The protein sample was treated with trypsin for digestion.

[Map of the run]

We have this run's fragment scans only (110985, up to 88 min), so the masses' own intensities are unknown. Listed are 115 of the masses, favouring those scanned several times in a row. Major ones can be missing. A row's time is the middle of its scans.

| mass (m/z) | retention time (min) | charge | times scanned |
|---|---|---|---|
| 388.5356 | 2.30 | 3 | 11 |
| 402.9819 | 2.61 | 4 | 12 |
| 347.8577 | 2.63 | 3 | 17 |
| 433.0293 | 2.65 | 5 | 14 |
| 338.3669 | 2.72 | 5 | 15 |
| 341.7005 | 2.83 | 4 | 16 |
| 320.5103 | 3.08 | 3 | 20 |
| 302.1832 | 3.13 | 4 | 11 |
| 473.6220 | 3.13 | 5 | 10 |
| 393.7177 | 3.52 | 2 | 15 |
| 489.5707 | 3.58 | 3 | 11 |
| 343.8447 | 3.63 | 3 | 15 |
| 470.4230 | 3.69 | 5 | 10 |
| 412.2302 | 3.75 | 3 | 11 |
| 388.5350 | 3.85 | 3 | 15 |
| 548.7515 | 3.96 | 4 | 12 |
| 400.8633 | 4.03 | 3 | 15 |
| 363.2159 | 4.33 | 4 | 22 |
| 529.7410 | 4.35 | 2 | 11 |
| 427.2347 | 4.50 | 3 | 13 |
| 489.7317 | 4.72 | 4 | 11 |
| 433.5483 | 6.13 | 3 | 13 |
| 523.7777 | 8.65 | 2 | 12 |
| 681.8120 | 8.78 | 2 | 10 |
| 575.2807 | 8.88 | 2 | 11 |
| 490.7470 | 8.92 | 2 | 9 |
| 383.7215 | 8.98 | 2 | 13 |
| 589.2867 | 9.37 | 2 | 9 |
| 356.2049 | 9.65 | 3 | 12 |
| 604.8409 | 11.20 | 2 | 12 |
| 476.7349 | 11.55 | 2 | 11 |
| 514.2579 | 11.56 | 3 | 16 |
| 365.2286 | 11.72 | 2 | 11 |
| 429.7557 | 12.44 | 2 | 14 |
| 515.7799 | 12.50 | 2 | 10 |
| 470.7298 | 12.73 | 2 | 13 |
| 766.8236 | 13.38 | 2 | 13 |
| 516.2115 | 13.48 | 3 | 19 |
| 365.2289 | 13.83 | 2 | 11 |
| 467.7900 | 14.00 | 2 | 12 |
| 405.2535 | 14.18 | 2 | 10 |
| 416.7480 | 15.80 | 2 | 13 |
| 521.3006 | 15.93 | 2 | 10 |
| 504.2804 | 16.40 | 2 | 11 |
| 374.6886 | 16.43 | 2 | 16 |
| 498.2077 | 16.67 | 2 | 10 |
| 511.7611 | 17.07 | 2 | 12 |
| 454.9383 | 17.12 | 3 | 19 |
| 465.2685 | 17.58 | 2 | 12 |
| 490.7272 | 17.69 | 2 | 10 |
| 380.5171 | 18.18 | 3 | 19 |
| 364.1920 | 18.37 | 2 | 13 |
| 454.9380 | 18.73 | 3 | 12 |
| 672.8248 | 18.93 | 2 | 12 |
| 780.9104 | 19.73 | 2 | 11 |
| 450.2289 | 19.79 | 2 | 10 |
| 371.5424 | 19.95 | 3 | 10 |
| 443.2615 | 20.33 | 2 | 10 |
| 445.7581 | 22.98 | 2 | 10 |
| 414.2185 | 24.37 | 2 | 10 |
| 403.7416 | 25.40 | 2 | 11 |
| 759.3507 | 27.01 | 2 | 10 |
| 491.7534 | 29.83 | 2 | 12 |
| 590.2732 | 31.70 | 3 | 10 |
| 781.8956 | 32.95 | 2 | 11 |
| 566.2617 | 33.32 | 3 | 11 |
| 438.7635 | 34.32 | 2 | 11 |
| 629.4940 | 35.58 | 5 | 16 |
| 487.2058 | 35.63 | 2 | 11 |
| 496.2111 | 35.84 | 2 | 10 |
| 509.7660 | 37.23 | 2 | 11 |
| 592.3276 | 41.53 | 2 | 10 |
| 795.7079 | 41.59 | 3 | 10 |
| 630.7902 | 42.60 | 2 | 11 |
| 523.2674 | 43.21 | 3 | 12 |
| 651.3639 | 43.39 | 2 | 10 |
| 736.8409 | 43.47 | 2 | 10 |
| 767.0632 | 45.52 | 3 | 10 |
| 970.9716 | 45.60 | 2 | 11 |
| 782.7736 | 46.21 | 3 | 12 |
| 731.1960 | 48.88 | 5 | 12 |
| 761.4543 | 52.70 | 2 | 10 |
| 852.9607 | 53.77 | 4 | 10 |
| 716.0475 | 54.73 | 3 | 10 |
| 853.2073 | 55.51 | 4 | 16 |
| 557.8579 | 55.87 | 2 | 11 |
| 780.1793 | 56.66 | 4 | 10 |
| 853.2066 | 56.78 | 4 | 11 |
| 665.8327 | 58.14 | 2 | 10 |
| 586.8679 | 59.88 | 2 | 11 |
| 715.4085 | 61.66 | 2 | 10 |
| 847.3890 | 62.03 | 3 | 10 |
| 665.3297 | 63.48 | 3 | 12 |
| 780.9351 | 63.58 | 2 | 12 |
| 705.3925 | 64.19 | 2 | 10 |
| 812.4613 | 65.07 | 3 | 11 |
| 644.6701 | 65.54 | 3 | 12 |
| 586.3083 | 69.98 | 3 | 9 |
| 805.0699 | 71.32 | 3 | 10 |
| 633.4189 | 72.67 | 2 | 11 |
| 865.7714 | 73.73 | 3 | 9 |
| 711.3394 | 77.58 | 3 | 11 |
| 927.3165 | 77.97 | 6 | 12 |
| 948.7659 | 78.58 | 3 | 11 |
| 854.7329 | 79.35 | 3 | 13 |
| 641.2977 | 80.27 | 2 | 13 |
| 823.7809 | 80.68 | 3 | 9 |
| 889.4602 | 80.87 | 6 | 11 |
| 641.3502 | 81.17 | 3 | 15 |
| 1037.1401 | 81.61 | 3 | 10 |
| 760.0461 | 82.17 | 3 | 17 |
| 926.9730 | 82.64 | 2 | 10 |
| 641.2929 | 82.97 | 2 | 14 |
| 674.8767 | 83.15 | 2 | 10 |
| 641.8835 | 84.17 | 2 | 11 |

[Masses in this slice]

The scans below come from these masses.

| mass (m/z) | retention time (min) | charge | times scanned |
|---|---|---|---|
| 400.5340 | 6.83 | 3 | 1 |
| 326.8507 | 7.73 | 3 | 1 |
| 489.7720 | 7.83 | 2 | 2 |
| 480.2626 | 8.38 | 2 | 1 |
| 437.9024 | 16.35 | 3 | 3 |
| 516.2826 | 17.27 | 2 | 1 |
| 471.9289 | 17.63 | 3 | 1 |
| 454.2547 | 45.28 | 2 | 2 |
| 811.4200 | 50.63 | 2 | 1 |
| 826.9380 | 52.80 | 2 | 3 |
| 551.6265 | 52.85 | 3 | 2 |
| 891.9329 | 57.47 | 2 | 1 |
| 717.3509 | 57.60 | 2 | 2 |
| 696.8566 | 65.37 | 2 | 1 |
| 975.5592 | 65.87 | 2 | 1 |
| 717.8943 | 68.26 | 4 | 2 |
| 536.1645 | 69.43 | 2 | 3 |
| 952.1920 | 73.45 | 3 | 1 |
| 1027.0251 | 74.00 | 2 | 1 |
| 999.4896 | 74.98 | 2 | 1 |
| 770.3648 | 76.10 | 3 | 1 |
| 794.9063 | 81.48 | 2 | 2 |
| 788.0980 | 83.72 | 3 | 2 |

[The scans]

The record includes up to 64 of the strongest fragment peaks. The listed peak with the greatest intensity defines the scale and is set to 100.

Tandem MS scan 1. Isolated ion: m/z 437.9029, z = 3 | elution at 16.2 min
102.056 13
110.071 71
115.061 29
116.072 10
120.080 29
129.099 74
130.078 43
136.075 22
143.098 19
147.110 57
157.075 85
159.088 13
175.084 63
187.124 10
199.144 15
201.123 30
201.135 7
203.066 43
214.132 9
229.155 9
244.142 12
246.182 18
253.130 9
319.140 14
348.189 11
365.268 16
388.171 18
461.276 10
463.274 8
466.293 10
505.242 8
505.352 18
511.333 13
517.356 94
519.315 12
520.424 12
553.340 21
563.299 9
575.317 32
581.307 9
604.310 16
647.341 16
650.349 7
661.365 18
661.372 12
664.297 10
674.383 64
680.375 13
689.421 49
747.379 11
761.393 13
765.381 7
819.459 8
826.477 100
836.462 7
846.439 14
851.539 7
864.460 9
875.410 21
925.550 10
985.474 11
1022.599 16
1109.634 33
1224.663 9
Possible peptides: {"SDSPVHGLSSVVK": "99%"}
Fragment ions:
110.071 Imm-H
147.110 y1
203.066 b2
229.155 y2-NH3
246.182 y2
463.274 y9(2+)
519.315 y5
689.421 y7
826.477 y8
925.550 y9
1022.599 y10
1109.634 y11
1224.663 y12

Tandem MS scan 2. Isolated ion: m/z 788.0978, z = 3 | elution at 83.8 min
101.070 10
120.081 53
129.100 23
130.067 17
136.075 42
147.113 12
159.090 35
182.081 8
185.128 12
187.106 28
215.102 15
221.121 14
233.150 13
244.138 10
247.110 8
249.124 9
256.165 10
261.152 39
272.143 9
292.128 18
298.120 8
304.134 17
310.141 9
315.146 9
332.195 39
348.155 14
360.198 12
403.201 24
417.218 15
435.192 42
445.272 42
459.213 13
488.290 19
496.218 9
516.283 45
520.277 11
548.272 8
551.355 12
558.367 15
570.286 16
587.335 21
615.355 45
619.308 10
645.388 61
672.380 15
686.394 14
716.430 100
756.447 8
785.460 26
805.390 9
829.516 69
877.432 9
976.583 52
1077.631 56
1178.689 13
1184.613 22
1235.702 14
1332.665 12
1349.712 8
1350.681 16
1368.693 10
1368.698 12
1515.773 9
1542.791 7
Possible peptides: {"VGVM(+15.99)LVGLGGNNGTTFLASILANK": "99%"}
Fragment ions:
120.081 Imm-F
129.100 a2
147.113 y1
185.128 internal-LA
247.110 internal-VM(+15.99)
249.124 internal-TF
256.165 b3
261.152 y2
304.134 internal-GVM(+15.99)
332.195 y3
360.198 internal-VM(+15.99)L
403.201 b4
417.218 internal-GVM(+15.99)L
445.272 y4
488.290 a5
516.283 b5
551.355 b6-CH4SO
558.367 y5
615.355 b6
645.388 y6
672.380 b7
716.430 y7
785.460 b8
829.516 y8
976.583 y9
1077.631 y10
1178.689 y11
1184.613 b13
1235.702 y12
1368.693 b15-H2O
1515.773 b16-H2O

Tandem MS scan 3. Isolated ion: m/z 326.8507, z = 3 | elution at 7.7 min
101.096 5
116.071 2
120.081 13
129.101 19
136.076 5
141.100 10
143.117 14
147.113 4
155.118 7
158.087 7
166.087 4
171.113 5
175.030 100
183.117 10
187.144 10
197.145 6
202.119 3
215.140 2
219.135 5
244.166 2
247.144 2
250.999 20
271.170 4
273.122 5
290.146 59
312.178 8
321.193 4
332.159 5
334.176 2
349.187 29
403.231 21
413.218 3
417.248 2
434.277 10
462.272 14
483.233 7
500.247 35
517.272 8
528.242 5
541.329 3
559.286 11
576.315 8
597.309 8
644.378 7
Possible peptides: {"KYGLNIDR": "98%"}
Fragment ions:
136.076 Imm-Y
143.117 internal-GL-CO
171.113 internal-GL
202.119 y3(2+)
273.122 y2-NH3
290.146 y2
321.193 a3
332.159 b3-NH3
334.176 internal-YGL
349.187 b3
403.231 y3
434.277 a4
462.272 b4
500.247 y4-NH3
517.272 y4
559.286 b5-NH3
576.315 b5

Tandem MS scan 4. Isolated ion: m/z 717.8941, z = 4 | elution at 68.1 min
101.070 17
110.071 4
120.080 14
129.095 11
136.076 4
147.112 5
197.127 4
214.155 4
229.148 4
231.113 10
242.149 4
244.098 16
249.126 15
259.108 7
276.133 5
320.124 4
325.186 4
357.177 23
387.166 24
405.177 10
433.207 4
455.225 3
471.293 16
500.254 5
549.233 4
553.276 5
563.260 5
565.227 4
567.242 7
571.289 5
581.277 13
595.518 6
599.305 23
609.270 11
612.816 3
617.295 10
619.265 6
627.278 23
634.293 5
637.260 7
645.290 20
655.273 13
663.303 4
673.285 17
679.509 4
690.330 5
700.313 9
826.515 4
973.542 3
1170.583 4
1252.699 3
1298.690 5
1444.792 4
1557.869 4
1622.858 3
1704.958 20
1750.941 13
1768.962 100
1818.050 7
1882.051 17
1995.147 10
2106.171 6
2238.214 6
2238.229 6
Possible peptides: {"EFQIIDQLLPNLKDEVM(+15.99)NIKPVQK": "90%"}
Fragment ions:
101.070 Imm-Q
120.080 Imm-F
147.112 y1
197.127 internal-PV
214.155 internal-QI-CO
242.149 internal-QI
249.126 a2
259.108 b2-H2O
276.133 internal-FQ
325.186 y8(3+)
357.177 internal-IDQ
387.166 b3-H2O
405.177 b3
471.293 y4
500.254 b4-H2O
826.515 y7
973.542 y8
1298.690 y11-H2O
1444.792 y12
1557.869 y13
1704.958 y15-CH4SO
1750.941 y15-H2O
1768.962 y15
1818.050 y16-CH4SO
1882.051 y16
1995.147 y17
2106.171 y18-NH3
2238.214 y19

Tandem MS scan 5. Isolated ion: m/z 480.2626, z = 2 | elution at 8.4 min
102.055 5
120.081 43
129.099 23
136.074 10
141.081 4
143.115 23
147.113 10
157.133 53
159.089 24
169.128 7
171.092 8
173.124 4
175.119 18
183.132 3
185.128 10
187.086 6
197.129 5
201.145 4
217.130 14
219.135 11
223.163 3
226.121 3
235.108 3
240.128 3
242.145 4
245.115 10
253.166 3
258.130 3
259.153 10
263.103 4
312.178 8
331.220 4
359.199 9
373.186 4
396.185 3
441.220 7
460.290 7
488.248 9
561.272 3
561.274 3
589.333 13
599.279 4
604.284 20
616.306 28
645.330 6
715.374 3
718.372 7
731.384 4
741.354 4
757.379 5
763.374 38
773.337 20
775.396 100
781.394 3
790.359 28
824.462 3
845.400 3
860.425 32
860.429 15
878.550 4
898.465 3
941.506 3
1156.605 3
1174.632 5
Possible peptides: {"AIGEETLAR": "99%"}
Fragment ions:
102.055 Imm-E
157.133 a2
175.119 y1
185.128 b2
242.145 b3
460.290 y4
589.333 y5
718.372 y6
757.379 y7-H2O
775.396 y7

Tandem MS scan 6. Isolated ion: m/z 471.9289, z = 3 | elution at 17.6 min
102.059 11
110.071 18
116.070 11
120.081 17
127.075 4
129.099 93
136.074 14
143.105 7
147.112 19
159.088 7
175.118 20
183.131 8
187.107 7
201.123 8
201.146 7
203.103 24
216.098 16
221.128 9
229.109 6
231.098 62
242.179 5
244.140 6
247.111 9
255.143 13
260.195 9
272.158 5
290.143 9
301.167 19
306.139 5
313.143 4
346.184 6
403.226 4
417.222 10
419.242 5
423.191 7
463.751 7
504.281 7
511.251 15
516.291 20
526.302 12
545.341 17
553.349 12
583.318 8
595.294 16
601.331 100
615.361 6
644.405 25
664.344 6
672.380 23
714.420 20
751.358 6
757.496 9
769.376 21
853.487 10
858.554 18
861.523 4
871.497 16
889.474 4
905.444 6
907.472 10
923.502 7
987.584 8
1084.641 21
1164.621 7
Possible peptides: {"TNNPETLVELRK": "90%"}
Fragment ions:
147.112 y1
216.098 b2
545.341 y4
644.405 y5
757.496 y6
858.554 y7
987.584 y8
1084.641 y9
Another precursor seems to contribute: GVIGVVAGGGR (2+, m/z 471.28): y1 175.118, y4 346.184, y5 417.222, y6 516.291, y7 615.361, y8 672.380

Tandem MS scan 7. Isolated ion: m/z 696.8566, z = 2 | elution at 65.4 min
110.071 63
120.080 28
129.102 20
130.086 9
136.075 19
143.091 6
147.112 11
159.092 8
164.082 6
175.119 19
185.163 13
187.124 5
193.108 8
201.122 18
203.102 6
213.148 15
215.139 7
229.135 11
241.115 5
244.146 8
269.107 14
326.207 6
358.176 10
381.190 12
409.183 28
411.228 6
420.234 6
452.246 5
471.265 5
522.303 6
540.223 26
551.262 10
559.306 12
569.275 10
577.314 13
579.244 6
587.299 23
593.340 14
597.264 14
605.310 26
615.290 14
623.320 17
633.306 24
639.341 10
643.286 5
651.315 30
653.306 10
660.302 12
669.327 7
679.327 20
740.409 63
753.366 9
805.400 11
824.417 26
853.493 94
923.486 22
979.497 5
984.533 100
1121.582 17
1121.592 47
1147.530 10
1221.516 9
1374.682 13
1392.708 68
Possible peptides: {"N(+0.98)GVHMIFASFIR": "98%"}
Fragment ions:
110.071 Imm-H
120.080 Imm-F
175.119 y1
269.107 internal-HM
381.190 a4
409.183 b4
522.303 y4
540.223 b5
593.340 y5
639.341 y11(2+)
653.306 b6
740.409 y6
853.493 y7
984.533 y8
1121.592 y9
1392.708 precursor

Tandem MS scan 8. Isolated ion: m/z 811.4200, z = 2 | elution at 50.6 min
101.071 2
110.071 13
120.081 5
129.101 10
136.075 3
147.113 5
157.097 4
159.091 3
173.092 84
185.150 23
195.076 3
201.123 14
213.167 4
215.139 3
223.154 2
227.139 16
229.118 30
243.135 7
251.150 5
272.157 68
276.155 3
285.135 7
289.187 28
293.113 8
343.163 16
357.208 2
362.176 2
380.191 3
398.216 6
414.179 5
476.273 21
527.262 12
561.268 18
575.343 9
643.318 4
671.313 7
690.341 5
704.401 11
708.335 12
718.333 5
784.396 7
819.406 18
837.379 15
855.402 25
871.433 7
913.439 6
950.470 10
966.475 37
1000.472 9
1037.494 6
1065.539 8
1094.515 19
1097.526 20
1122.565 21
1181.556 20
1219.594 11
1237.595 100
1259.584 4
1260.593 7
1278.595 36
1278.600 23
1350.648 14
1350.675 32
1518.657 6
Possible peptides: {"TAVIDGVFDEVSLEK": "99%"}
Fragment ions:
120.081 Imm-F
129.101 y1-H2O
147.113 y1
157.097 internal-GV
173.092 b2
201.123 internal-SL
215.139 internal-LE-CO
229.118 internal-ID
243.135 internal-LE
272.157 b3
276.155 y2
476.273 y4
575.343 y5
819.406 y7
966.475 y8
1065.539 y9
1122.565 y10
1219.594 y11-H2O
1237.595 y11
1350.675 y12

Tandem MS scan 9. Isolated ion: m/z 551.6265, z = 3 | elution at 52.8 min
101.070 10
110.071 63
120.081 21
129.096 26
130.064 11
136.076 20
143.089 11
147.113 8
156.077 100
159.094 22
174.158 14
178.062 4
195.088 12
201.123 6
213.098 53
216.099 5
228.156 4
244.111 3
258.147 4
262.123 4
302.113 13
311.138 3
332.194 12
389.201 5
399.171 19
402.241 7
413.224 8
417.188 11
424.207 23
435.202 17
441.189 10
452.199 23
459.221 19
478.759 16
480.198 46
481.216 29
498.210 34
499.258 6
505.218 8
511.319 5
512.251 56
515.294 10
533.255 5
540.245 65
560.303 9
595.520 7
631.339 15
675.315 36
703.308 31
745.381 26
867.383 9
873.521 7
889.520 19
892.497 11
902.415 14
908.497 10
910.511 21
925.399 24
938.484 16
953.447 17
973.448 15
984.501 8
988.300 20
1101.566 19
Possible peptides: {"VSQYFGLLNADLGQK": "90%"}
Fragment ions:
101.070 Imm-Q
120.081 Imm-F
136.076 Imm-Y
147.113 y1
258.147 y2-NH3
332.194 y3
560.303 y5
631.339 y6
745.381 y7
908.497 b8

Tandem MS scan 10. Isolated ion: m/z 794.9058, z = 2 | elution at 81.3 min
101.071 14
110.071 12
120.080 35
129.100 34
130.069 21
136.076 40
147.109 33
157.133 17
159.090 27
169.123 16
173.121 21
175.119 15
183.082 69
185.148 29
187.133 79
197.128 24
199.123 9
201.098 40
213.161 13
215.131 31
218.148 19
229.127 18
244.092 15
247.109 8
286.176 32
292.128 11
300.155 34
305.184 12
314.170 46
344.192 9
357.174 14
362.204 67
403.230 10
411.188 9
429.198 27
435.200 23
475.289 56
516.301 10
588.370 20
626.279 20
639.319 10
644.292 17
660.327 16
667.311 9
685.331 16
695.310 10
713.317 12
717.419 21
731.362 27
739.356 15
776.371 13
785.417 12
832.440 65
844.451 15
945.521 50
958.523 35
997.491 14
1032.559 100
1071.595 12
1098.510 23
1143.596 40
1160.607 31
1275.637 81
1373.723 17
Possible peptides: {"(+42.01)-SALDQSLDEIIGSAK": "99%"}
Fragment ions:
101.071 Imm-Q
218.148 y2
244.092 internal-DQ
286.176 a3
300.155 internal-ALD
305.184 y3
314.170 b3
344.192 y4-H2O
357.174 internal-LDQ
362.204 y4
411.188 b4-H2O
429.198 b4
475.289 y5
588.370 y6
626.279 b6-H2O
644.292 b6
717.419 y7
739.356 b7-H2O
832.440 y8
945.521 y9
1032.559 y10
1143.596 y11-NH3
1160.607 y11
1275.637 y12

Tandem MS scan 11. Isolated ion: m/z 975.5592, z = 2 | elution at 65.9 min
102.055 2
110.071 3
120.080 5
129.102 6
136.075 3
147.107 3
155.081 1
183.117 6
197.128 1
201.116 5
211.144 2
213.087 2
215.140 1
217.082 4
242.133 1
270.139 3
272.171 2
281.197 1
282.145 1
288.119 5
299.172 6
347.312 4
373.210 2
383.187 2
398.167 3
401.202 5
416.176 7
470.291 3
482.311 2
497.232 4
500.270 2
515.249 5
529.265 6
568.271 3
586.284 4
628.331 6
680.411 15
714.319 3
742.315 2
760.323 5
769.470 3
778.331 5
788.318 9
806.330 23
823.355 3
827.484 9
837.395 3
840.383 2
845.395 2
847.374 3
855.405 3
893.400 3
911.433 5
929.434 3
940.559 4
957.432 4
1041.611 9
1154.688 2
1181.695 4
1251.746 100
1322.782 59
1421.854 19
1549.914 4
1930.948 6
Possible peptides: {"ISEAQVAPITLFPTPLPR": "99%"}
Fragment ions:
102.055 Imm-E
120.080 Imm-F
197.128 internal-IT-H2O
211.144 internal-PI
215.140 internal-IT
217.082 internal-SE
272.171 y2
288.119 internal-SEA
299.172 internal-AQV
373.210 a4
383.187 b4-H2O
401.202 b4
416.176 internal-SEAQ
482.311 y4
529.265 b5
628.331 b6
680.411 y6
827.484 y7
940.559 y8
1041.611 y9
1154.688 y10
1251.746 y11
1322.782 y12
1421.854 y13
1549.914 y14

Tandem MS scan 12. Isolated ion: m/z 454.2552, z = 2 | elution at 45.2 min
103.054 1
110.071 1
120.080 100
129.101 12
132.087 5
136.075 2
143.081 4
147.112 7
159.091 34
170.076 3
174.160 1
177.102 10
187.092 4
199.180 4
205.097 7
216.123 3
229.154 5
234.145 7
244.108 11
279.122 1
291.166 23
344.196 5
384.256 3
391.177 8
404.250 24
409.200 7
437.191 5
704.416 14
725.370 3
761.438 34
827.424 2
Possible peptides: {"FGWIIGSK": "99%"}
Fragment ions:
120.080 Imm-F
129.101 y1-H2O
147.112 y1
159.091 Imm-W
177.102 a2
205.097 b2
234.145 y2
244.108 internal-GW
291.166 y3
391.177 b3
404.250 y4

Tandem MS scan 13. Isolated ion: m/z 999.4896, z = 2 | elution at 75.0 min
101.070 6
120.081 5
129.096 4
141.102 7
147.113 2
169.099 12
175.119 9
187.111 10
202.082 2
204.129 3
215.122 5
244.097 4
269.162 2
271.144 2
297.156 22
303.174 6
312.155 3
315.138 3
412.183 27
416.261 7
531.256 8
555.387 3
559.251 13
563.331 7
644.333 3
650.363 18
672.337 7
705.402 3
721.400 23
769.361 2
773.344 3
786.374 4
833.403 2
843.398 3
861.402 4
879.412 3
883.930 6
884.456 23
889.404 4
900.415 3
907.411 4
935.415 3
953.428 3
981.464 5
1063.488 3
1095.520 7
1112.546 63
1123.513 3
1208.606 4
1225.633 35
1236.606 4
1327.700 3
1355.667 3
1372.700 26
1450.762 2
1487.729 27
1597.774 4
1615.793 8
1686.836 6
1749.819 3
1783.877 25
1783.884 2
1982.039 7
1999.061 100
Possible peptides: {"DVPAQDFINNYASFLQR": "99%"}
Fragment ions:
101.070 Imm-Q
120.081 Imm-F
141.102 internal-PA-CO
169.099 internal-PA
175.119 y1
187.111 a2
297.156 internal-PAQ
303.174 y2
312.155 b3
412.183 internal-PAQD
416.261 y3
559.251 internal-PAQDF
563.331 y4
650.363 y5
672.337 internal-PAQDFI
721.400 y6
773.344 b7
883.930 y15-NH3(2+)
884.456 y7
1095.520 y9-NH3
1112.546 y9
1208.606 y10-NH3
1225.633 y10
1355.667 y11-NH3
1372.700 y11
1487.729 y12
1597.774 y13-H2O
1615.793 y13
1686.836 y14
1783.877 y15

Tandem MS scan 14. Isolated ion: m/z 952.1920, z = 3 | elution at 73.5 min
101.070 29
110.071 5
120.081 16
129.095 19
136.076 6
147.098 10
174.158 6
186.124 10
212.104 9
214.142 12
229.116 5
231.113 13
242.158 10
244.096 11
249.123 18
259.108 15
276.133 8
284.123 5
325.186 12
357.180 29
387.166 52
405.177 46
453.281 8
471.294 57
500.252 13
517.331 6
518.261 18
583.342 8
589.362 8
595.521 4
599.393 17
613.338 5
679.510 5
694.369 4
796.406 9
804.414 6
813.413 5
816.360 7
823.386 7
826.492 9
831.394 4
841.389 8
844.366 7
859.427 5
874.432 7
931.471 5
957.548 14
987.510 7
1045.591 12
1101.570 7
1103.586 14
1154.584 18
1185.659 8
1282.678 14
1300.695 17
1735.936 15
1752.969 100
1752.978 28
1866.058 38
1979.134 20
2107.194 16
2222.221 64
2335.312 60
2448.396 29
Possible peptides: {"EFQIIDQLLPNLKDEVMNIKPVQK isolated at M+2": "99%"}
Fragment ions:
101.070 Imm-Q
120.081 Imm-F
212.104 internal-PN
249.123 a2
259.108 b2-H2O
276.133 internal-FQ
325.186 internal-LPN
357.180 internal-IDQ
387.166 b3-H2O
405.177 b3
453.281 y4-H2O
471.294 y4
500.252 b4-H2O
518.261 b4
599.393 y5
613.338 b5-H2O
874.432 b7
957.548 y8
987.510 b8
1045.591 y18-NH3(2+)
1185.659 y10
1282.678 y11-H2O
1300.695 y11
1735.936 y15-NH3
1752.969 y15
1866.058 y16
1979.134 y17
2107.194 y18
2222.221 y19
2335.312 y20
2448.396 y21

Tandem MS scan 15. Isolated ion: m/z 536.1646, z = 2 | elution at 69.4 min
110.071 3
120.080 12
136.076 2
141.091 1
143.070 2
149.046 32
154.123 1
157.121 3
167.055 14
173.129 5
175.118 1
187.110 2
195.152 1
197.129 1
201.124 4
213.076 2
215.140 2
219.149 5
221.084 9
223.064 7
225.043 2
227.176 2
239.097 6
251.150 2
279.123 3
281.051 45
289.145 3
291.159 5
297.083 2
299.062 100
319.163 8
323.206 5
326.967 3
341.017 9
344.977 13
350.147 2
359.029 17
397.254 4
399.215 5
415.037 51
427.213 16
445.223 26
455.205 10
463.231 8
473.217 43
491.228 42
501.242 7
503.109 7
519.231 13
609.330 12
Possible peptides: no peptide assigned

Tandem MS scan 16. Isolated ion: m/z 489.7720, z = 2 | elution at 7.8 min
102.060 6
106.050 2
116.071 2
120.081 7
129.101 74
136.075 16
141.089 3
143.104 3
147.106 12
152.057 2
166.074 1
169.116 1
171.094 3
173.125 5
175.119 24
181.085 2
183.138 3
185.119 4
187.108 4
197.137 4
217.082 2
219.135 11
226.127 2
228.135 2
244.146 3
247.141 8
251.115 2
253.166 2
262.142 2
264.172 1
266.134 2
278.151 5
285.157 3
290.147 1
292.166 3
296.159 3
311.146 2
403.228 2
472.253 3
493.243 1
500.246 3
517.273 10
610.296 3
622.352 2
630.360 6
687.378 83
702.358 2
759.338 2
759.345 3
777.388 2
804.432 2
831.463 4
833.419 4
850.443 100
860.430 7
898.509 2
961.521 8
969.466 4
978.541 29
Same neutral mass as scan 3, in a different charge state and at about the same time. Recurring here: scan 3's y2, y3 and y4.
Possible peptides: {"KYGLNIDR": "99%"}
Fragment ions:
136.075 Imm-Y
175.119 y1
228.135 internal-LN
264.172 a2
285.157 internal-GLN
290.147 y2
292.166 b2
403.228 y3
500.246 y4-NH3
517.273 y4
630.360 y5
687.378 y6
804.432 b7
833.419 y7-NH3
850.443 y7
978.541 precursor

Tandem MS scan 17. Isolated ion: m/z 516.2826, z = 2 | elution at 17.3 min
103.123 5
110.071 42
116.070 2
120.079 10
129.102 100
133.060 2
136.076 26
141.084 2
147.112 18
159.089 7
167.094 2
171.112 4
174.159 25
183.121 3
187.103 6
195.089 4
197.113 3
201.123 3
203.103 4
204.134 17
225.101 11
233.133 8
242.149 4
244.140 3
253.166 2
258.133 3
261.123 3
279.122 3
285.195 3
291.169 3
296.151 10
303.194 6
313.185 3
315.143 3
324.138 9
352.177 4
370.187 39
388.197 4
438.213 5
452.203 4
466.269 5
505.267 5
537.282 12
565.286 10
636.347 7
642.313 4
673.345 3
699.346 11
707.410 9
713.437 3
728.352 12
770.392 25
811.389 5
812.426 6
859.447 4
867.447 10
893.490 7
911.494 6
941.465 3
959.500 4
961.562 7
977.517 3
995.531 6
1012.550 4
Possible peptides: {"HWGAIYVGK isolated at M+1": "90%"}
Fragment ions:
110.071 Imm-H
129.102 y1-H2O
136.076 Imm-Y
147.112 y1
159.089 Imm-W
204.134 y2
242.149 internal-GAI
285.195 y3-H2O
296.151 a2
315.143 internal-WGA
452.203 b4
466.269 y4
565.286 b5
707.410 y7
728.352 b6
893.490 y8

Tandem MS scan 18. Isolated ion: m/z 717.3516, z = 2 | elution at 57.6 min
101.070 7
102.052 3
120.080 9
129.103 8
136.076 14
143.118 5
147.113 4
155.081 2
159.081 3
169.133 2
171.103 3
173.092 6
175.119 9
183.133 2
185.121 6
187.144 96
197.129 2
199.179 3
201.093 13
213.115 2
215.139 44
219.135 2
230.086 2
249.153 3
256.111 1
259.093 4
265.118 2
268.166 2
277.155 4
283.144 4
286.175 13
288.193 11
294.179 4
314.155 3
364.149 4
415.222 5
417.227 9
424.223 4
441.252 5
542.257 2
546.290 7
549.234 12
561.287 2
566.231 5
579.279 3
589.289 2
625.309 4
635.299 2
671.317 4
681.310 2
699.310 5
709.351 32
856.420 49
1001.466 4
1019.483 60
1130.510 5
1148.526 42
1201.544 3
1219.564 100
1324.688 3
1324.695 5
Possible peptides: {"TLAEYFYEELR": "99%"}
Fragment ions:
120.080 Imm-F
136.076 Imm-Y
175.119 y1
187.144 a2
197.129 b2-H2O
215.139 b2
259.093 internal-EE
268.166 b3-H2O
286.175 b3
364.149 internal-AEY
415.222 b4
546.290 y4
709.351 y5
856.420 y6
1001.466 y7-H2O
1019.483 y7
1130.510 y8-H2O
1148.526 y8
1201.544 y9-H2O
1219.564 y9

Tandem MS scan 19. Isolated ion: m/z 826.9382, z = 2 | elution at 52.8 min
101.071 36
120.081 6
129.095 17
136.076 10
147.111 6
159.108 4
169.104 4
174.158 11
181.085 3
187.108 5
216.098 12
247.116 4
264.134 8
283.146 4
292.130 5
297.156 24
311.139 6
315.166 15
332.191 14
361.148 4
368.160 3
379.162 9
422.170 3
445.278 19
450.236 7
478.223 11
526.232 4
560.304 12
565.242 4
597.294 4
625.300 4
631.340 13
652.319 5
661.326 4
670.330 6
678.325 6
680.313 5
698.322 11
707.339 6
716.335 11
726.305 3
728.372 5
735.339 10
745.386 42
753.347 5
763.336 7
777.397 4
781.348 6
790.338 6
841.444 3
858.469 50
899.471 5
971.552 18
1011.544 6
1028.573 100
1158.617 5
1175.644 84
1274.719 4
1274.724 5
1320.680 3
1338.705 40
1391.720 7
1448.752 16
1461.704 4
Same neutral mass as scan 9, in a different charge state and at about the same time. Recurring here: that scan's y1, y3, y5, y6 and y7.
Possible peptides: {"VSQYFGLLNADLGQK": "99%"}
Fragment ions:
101.071 Imm-Q
120.081 Imm-F
136.076 Imm-Y
147.111 y1
187.108 b2
216.098 internal-SQ
264.134 internal-QY-CO
283.146 internal-YF-CO
292.130 internal-QY
297.156 b3-H2O
311.139 internal-YF
315.166 b3
332.191 y3
361.148 internal-SQY-H2O
368.160 internal-YFG
379.162 internal-SQY
445.278 y4
526.232 internal-SQYF
560.304 y5
625.300 b5
631.340 y6
745.386 y7
777.397 y14(2+)
841.444 y8-NH3
858.469 y8
971.552 y9
1011.544 y10-NH3
1028.573 y10
1158.617 y11-NH3
1175.644 y11
1338.705 y12
1448.752 y13-H2O

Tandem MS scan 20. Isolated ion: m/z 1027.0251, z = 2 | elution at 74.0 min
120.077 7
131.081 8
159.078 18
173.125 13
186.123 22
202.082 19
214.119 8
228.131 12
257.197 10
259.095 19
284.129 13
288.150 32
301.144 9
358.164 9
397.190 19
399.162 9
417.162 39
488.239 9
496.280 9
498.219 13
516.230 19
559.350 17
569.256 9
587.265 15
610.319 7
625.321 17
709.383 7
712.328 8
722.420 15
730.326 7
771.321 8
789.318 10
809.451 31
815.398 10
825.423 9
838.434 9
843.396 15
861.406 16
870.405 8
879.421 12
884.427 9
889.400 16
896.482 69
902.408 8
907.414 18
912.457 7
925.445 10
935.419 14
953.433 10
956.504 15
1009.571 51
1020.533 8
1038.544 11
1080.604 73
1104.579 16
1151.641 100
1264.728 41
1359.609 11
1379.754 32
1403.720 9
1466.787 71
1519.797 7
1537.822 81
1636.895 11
Possible peptides: {"SAEEVASDIAALSSYGTIRL": "99%"}
Fragment ions:
131.081 a2
159.078 b2
259.095 internal-EE
358.164 internal-EEV
417.162 b4
488.239 a5
498.219 b5-H2O
516.230 b5
559.350 y5
569.256 b6-H2O
587.265 b6
722.420 y6
771.321 b8-H2O
809.451 y7
896.482 y8
902.408 b9
1009.571 y9
1080.604 y10
1151.641 y11
1264.728 y12
1379.754 y13
1466.787 y14
1537.822 y15
1636.895 y16

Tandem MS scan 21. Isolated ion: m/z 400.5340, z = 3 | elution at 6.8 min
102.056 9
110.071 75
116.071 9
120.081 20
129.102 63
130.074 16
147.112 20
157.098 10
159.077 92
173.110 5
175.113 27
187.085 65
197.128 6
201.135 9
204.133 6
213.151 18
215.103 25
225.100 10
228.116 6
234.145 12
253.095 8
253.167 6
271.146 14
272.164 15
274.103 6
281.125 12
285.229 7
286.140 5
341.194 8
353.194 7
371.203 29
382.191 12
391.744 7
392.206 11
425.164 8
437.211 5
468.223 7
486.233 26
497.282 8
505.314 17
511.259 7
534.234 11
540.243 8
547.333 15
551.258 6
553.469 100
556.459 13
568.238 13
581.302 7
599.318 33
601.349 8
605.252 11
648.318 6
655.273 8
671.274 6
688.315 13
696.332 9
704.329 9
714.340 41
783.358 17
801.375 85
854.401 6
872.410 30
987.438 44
Possible peptides: {"IVDASDLDHSK": "99%"}
Fragment ions:
110.071 Imm-H
129.102 y1-H2O
147.112 y1
234.145 y2
274.103 internal-DAS
286.140 internal-VDA
353.194 y3-H2O
371.203 y3
468.223 y4-H2O
486.233 y4
581.302 y5-H2O
599.318 y5
696.332 y6-H2O
714.340 y6
783.358 y7-H2O
801.375 y7
854.401 y8-H2O
872.410 y8
987.438 y9

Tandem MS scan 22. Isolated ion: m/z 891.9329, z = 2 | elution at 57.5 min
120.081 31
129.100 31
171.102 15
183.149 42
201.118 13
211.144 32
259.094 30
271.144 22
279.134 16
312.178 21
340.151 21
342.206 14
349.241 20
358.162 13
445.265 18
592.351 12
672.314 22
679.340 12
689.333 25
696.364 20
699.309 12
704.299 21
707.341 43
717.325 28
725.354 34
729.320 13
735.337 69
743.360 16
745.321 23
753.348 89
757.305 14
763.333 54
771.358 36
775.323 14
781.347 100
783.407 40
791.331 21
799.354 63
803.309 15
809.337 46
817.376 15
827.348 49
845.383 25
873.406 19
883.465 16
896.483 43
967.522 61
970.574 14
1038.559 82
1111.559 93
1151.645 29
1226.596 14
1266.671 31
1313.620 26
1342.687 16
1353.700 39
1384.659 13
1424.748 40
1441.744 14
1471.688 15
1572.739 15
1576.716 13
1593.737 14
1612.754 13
Possible peptides: {"PLTSASDPMSGFFGLQK": "90%"}
Fragment ions:
120.081 Imm-F
183.149 a2
211.144 b2
592.351 y5
672.314 b7
883.465 y8
1111.559 y10
1226.596 y11
1313.620 y12
1384.659 y13
1471.688 y14
1572.739 y15

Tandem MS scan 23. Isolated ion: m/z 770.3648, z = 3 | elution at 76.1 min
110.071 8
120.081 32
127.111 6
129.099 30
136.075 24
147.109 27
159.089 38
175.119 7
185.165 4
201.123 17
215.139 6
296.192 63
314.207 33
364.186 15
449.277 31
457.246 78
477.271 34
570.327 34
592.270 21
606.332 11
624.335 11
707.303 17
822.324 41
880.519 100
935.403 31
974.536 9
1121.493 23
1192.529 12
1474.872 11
Possible peptides: {"ESPIEGGLFSVAWLDDGEGSSR isolated at M+1": "90%"}
Fragment ions:
120.081 Imm-F
159.089 Imm-W
175.119 y1
592.270 y6
707.303 y7
822.324 y8
935.403 y9
1121.493 y10
1192.529 y11

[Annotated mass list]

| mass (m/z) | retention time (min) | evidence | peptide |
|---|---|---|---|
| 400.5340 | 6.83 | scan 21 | IVDASDLDHSK |
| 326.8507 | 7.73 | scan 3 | KYGLNIDR |
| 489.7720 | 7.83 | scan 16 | KYGLNIDR |
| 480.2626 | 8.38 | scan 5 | AIGEETLAR |
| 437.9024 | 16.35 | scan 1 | SDSPVHGLSSVVK |
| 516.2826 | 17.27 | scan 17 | HWGAIYVGK isolated at M+1 |
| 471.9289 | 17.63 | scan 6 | TNNPETLVELRK |
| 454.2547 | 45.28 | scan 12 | FGWIIGSK |
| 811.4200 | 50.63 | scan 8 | TAVIDGVFDEVSLEK |
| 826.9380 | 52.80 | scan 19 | VSQYFGLLNADLGQK |
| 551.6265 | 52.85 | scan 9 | VSQYFGLLNADLGQK |
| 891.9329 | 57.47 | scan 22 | PLTSASDPMSGFFGLQK |
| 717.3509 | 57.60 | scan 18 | TLAEYFYEELR |
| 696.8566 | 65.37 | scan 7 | N(+0.98)GVHMIFASFIR |
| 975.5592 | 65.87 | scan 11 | ISEAQVAPITLFPTPLPR |
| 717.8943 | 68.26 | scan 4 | EFQIIDQLLPNLKDEVM(+15.99)NIKPVQK |
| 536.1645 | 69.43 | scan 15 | unknown |
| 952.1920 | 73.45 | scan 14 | EFQIIDQLLPNLKDEVMNIKPVQK isolated at M+2 |
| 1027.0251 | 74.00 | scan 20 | SAEEVASDIAALSSYGTIRL |
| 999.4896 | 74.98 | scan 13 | DVPAQDFINNYASFLQR |
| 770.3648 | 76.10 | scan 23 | ESPIEGGLFSVAWLDDGEGSSR isolated at M+1 |
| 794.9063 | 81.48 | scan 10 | (+42.01)-SALDQSLDEIIGSAK |
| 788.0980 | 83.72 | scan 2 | VGVM(+15.99)LVGLGGNNGTTFLASILANK |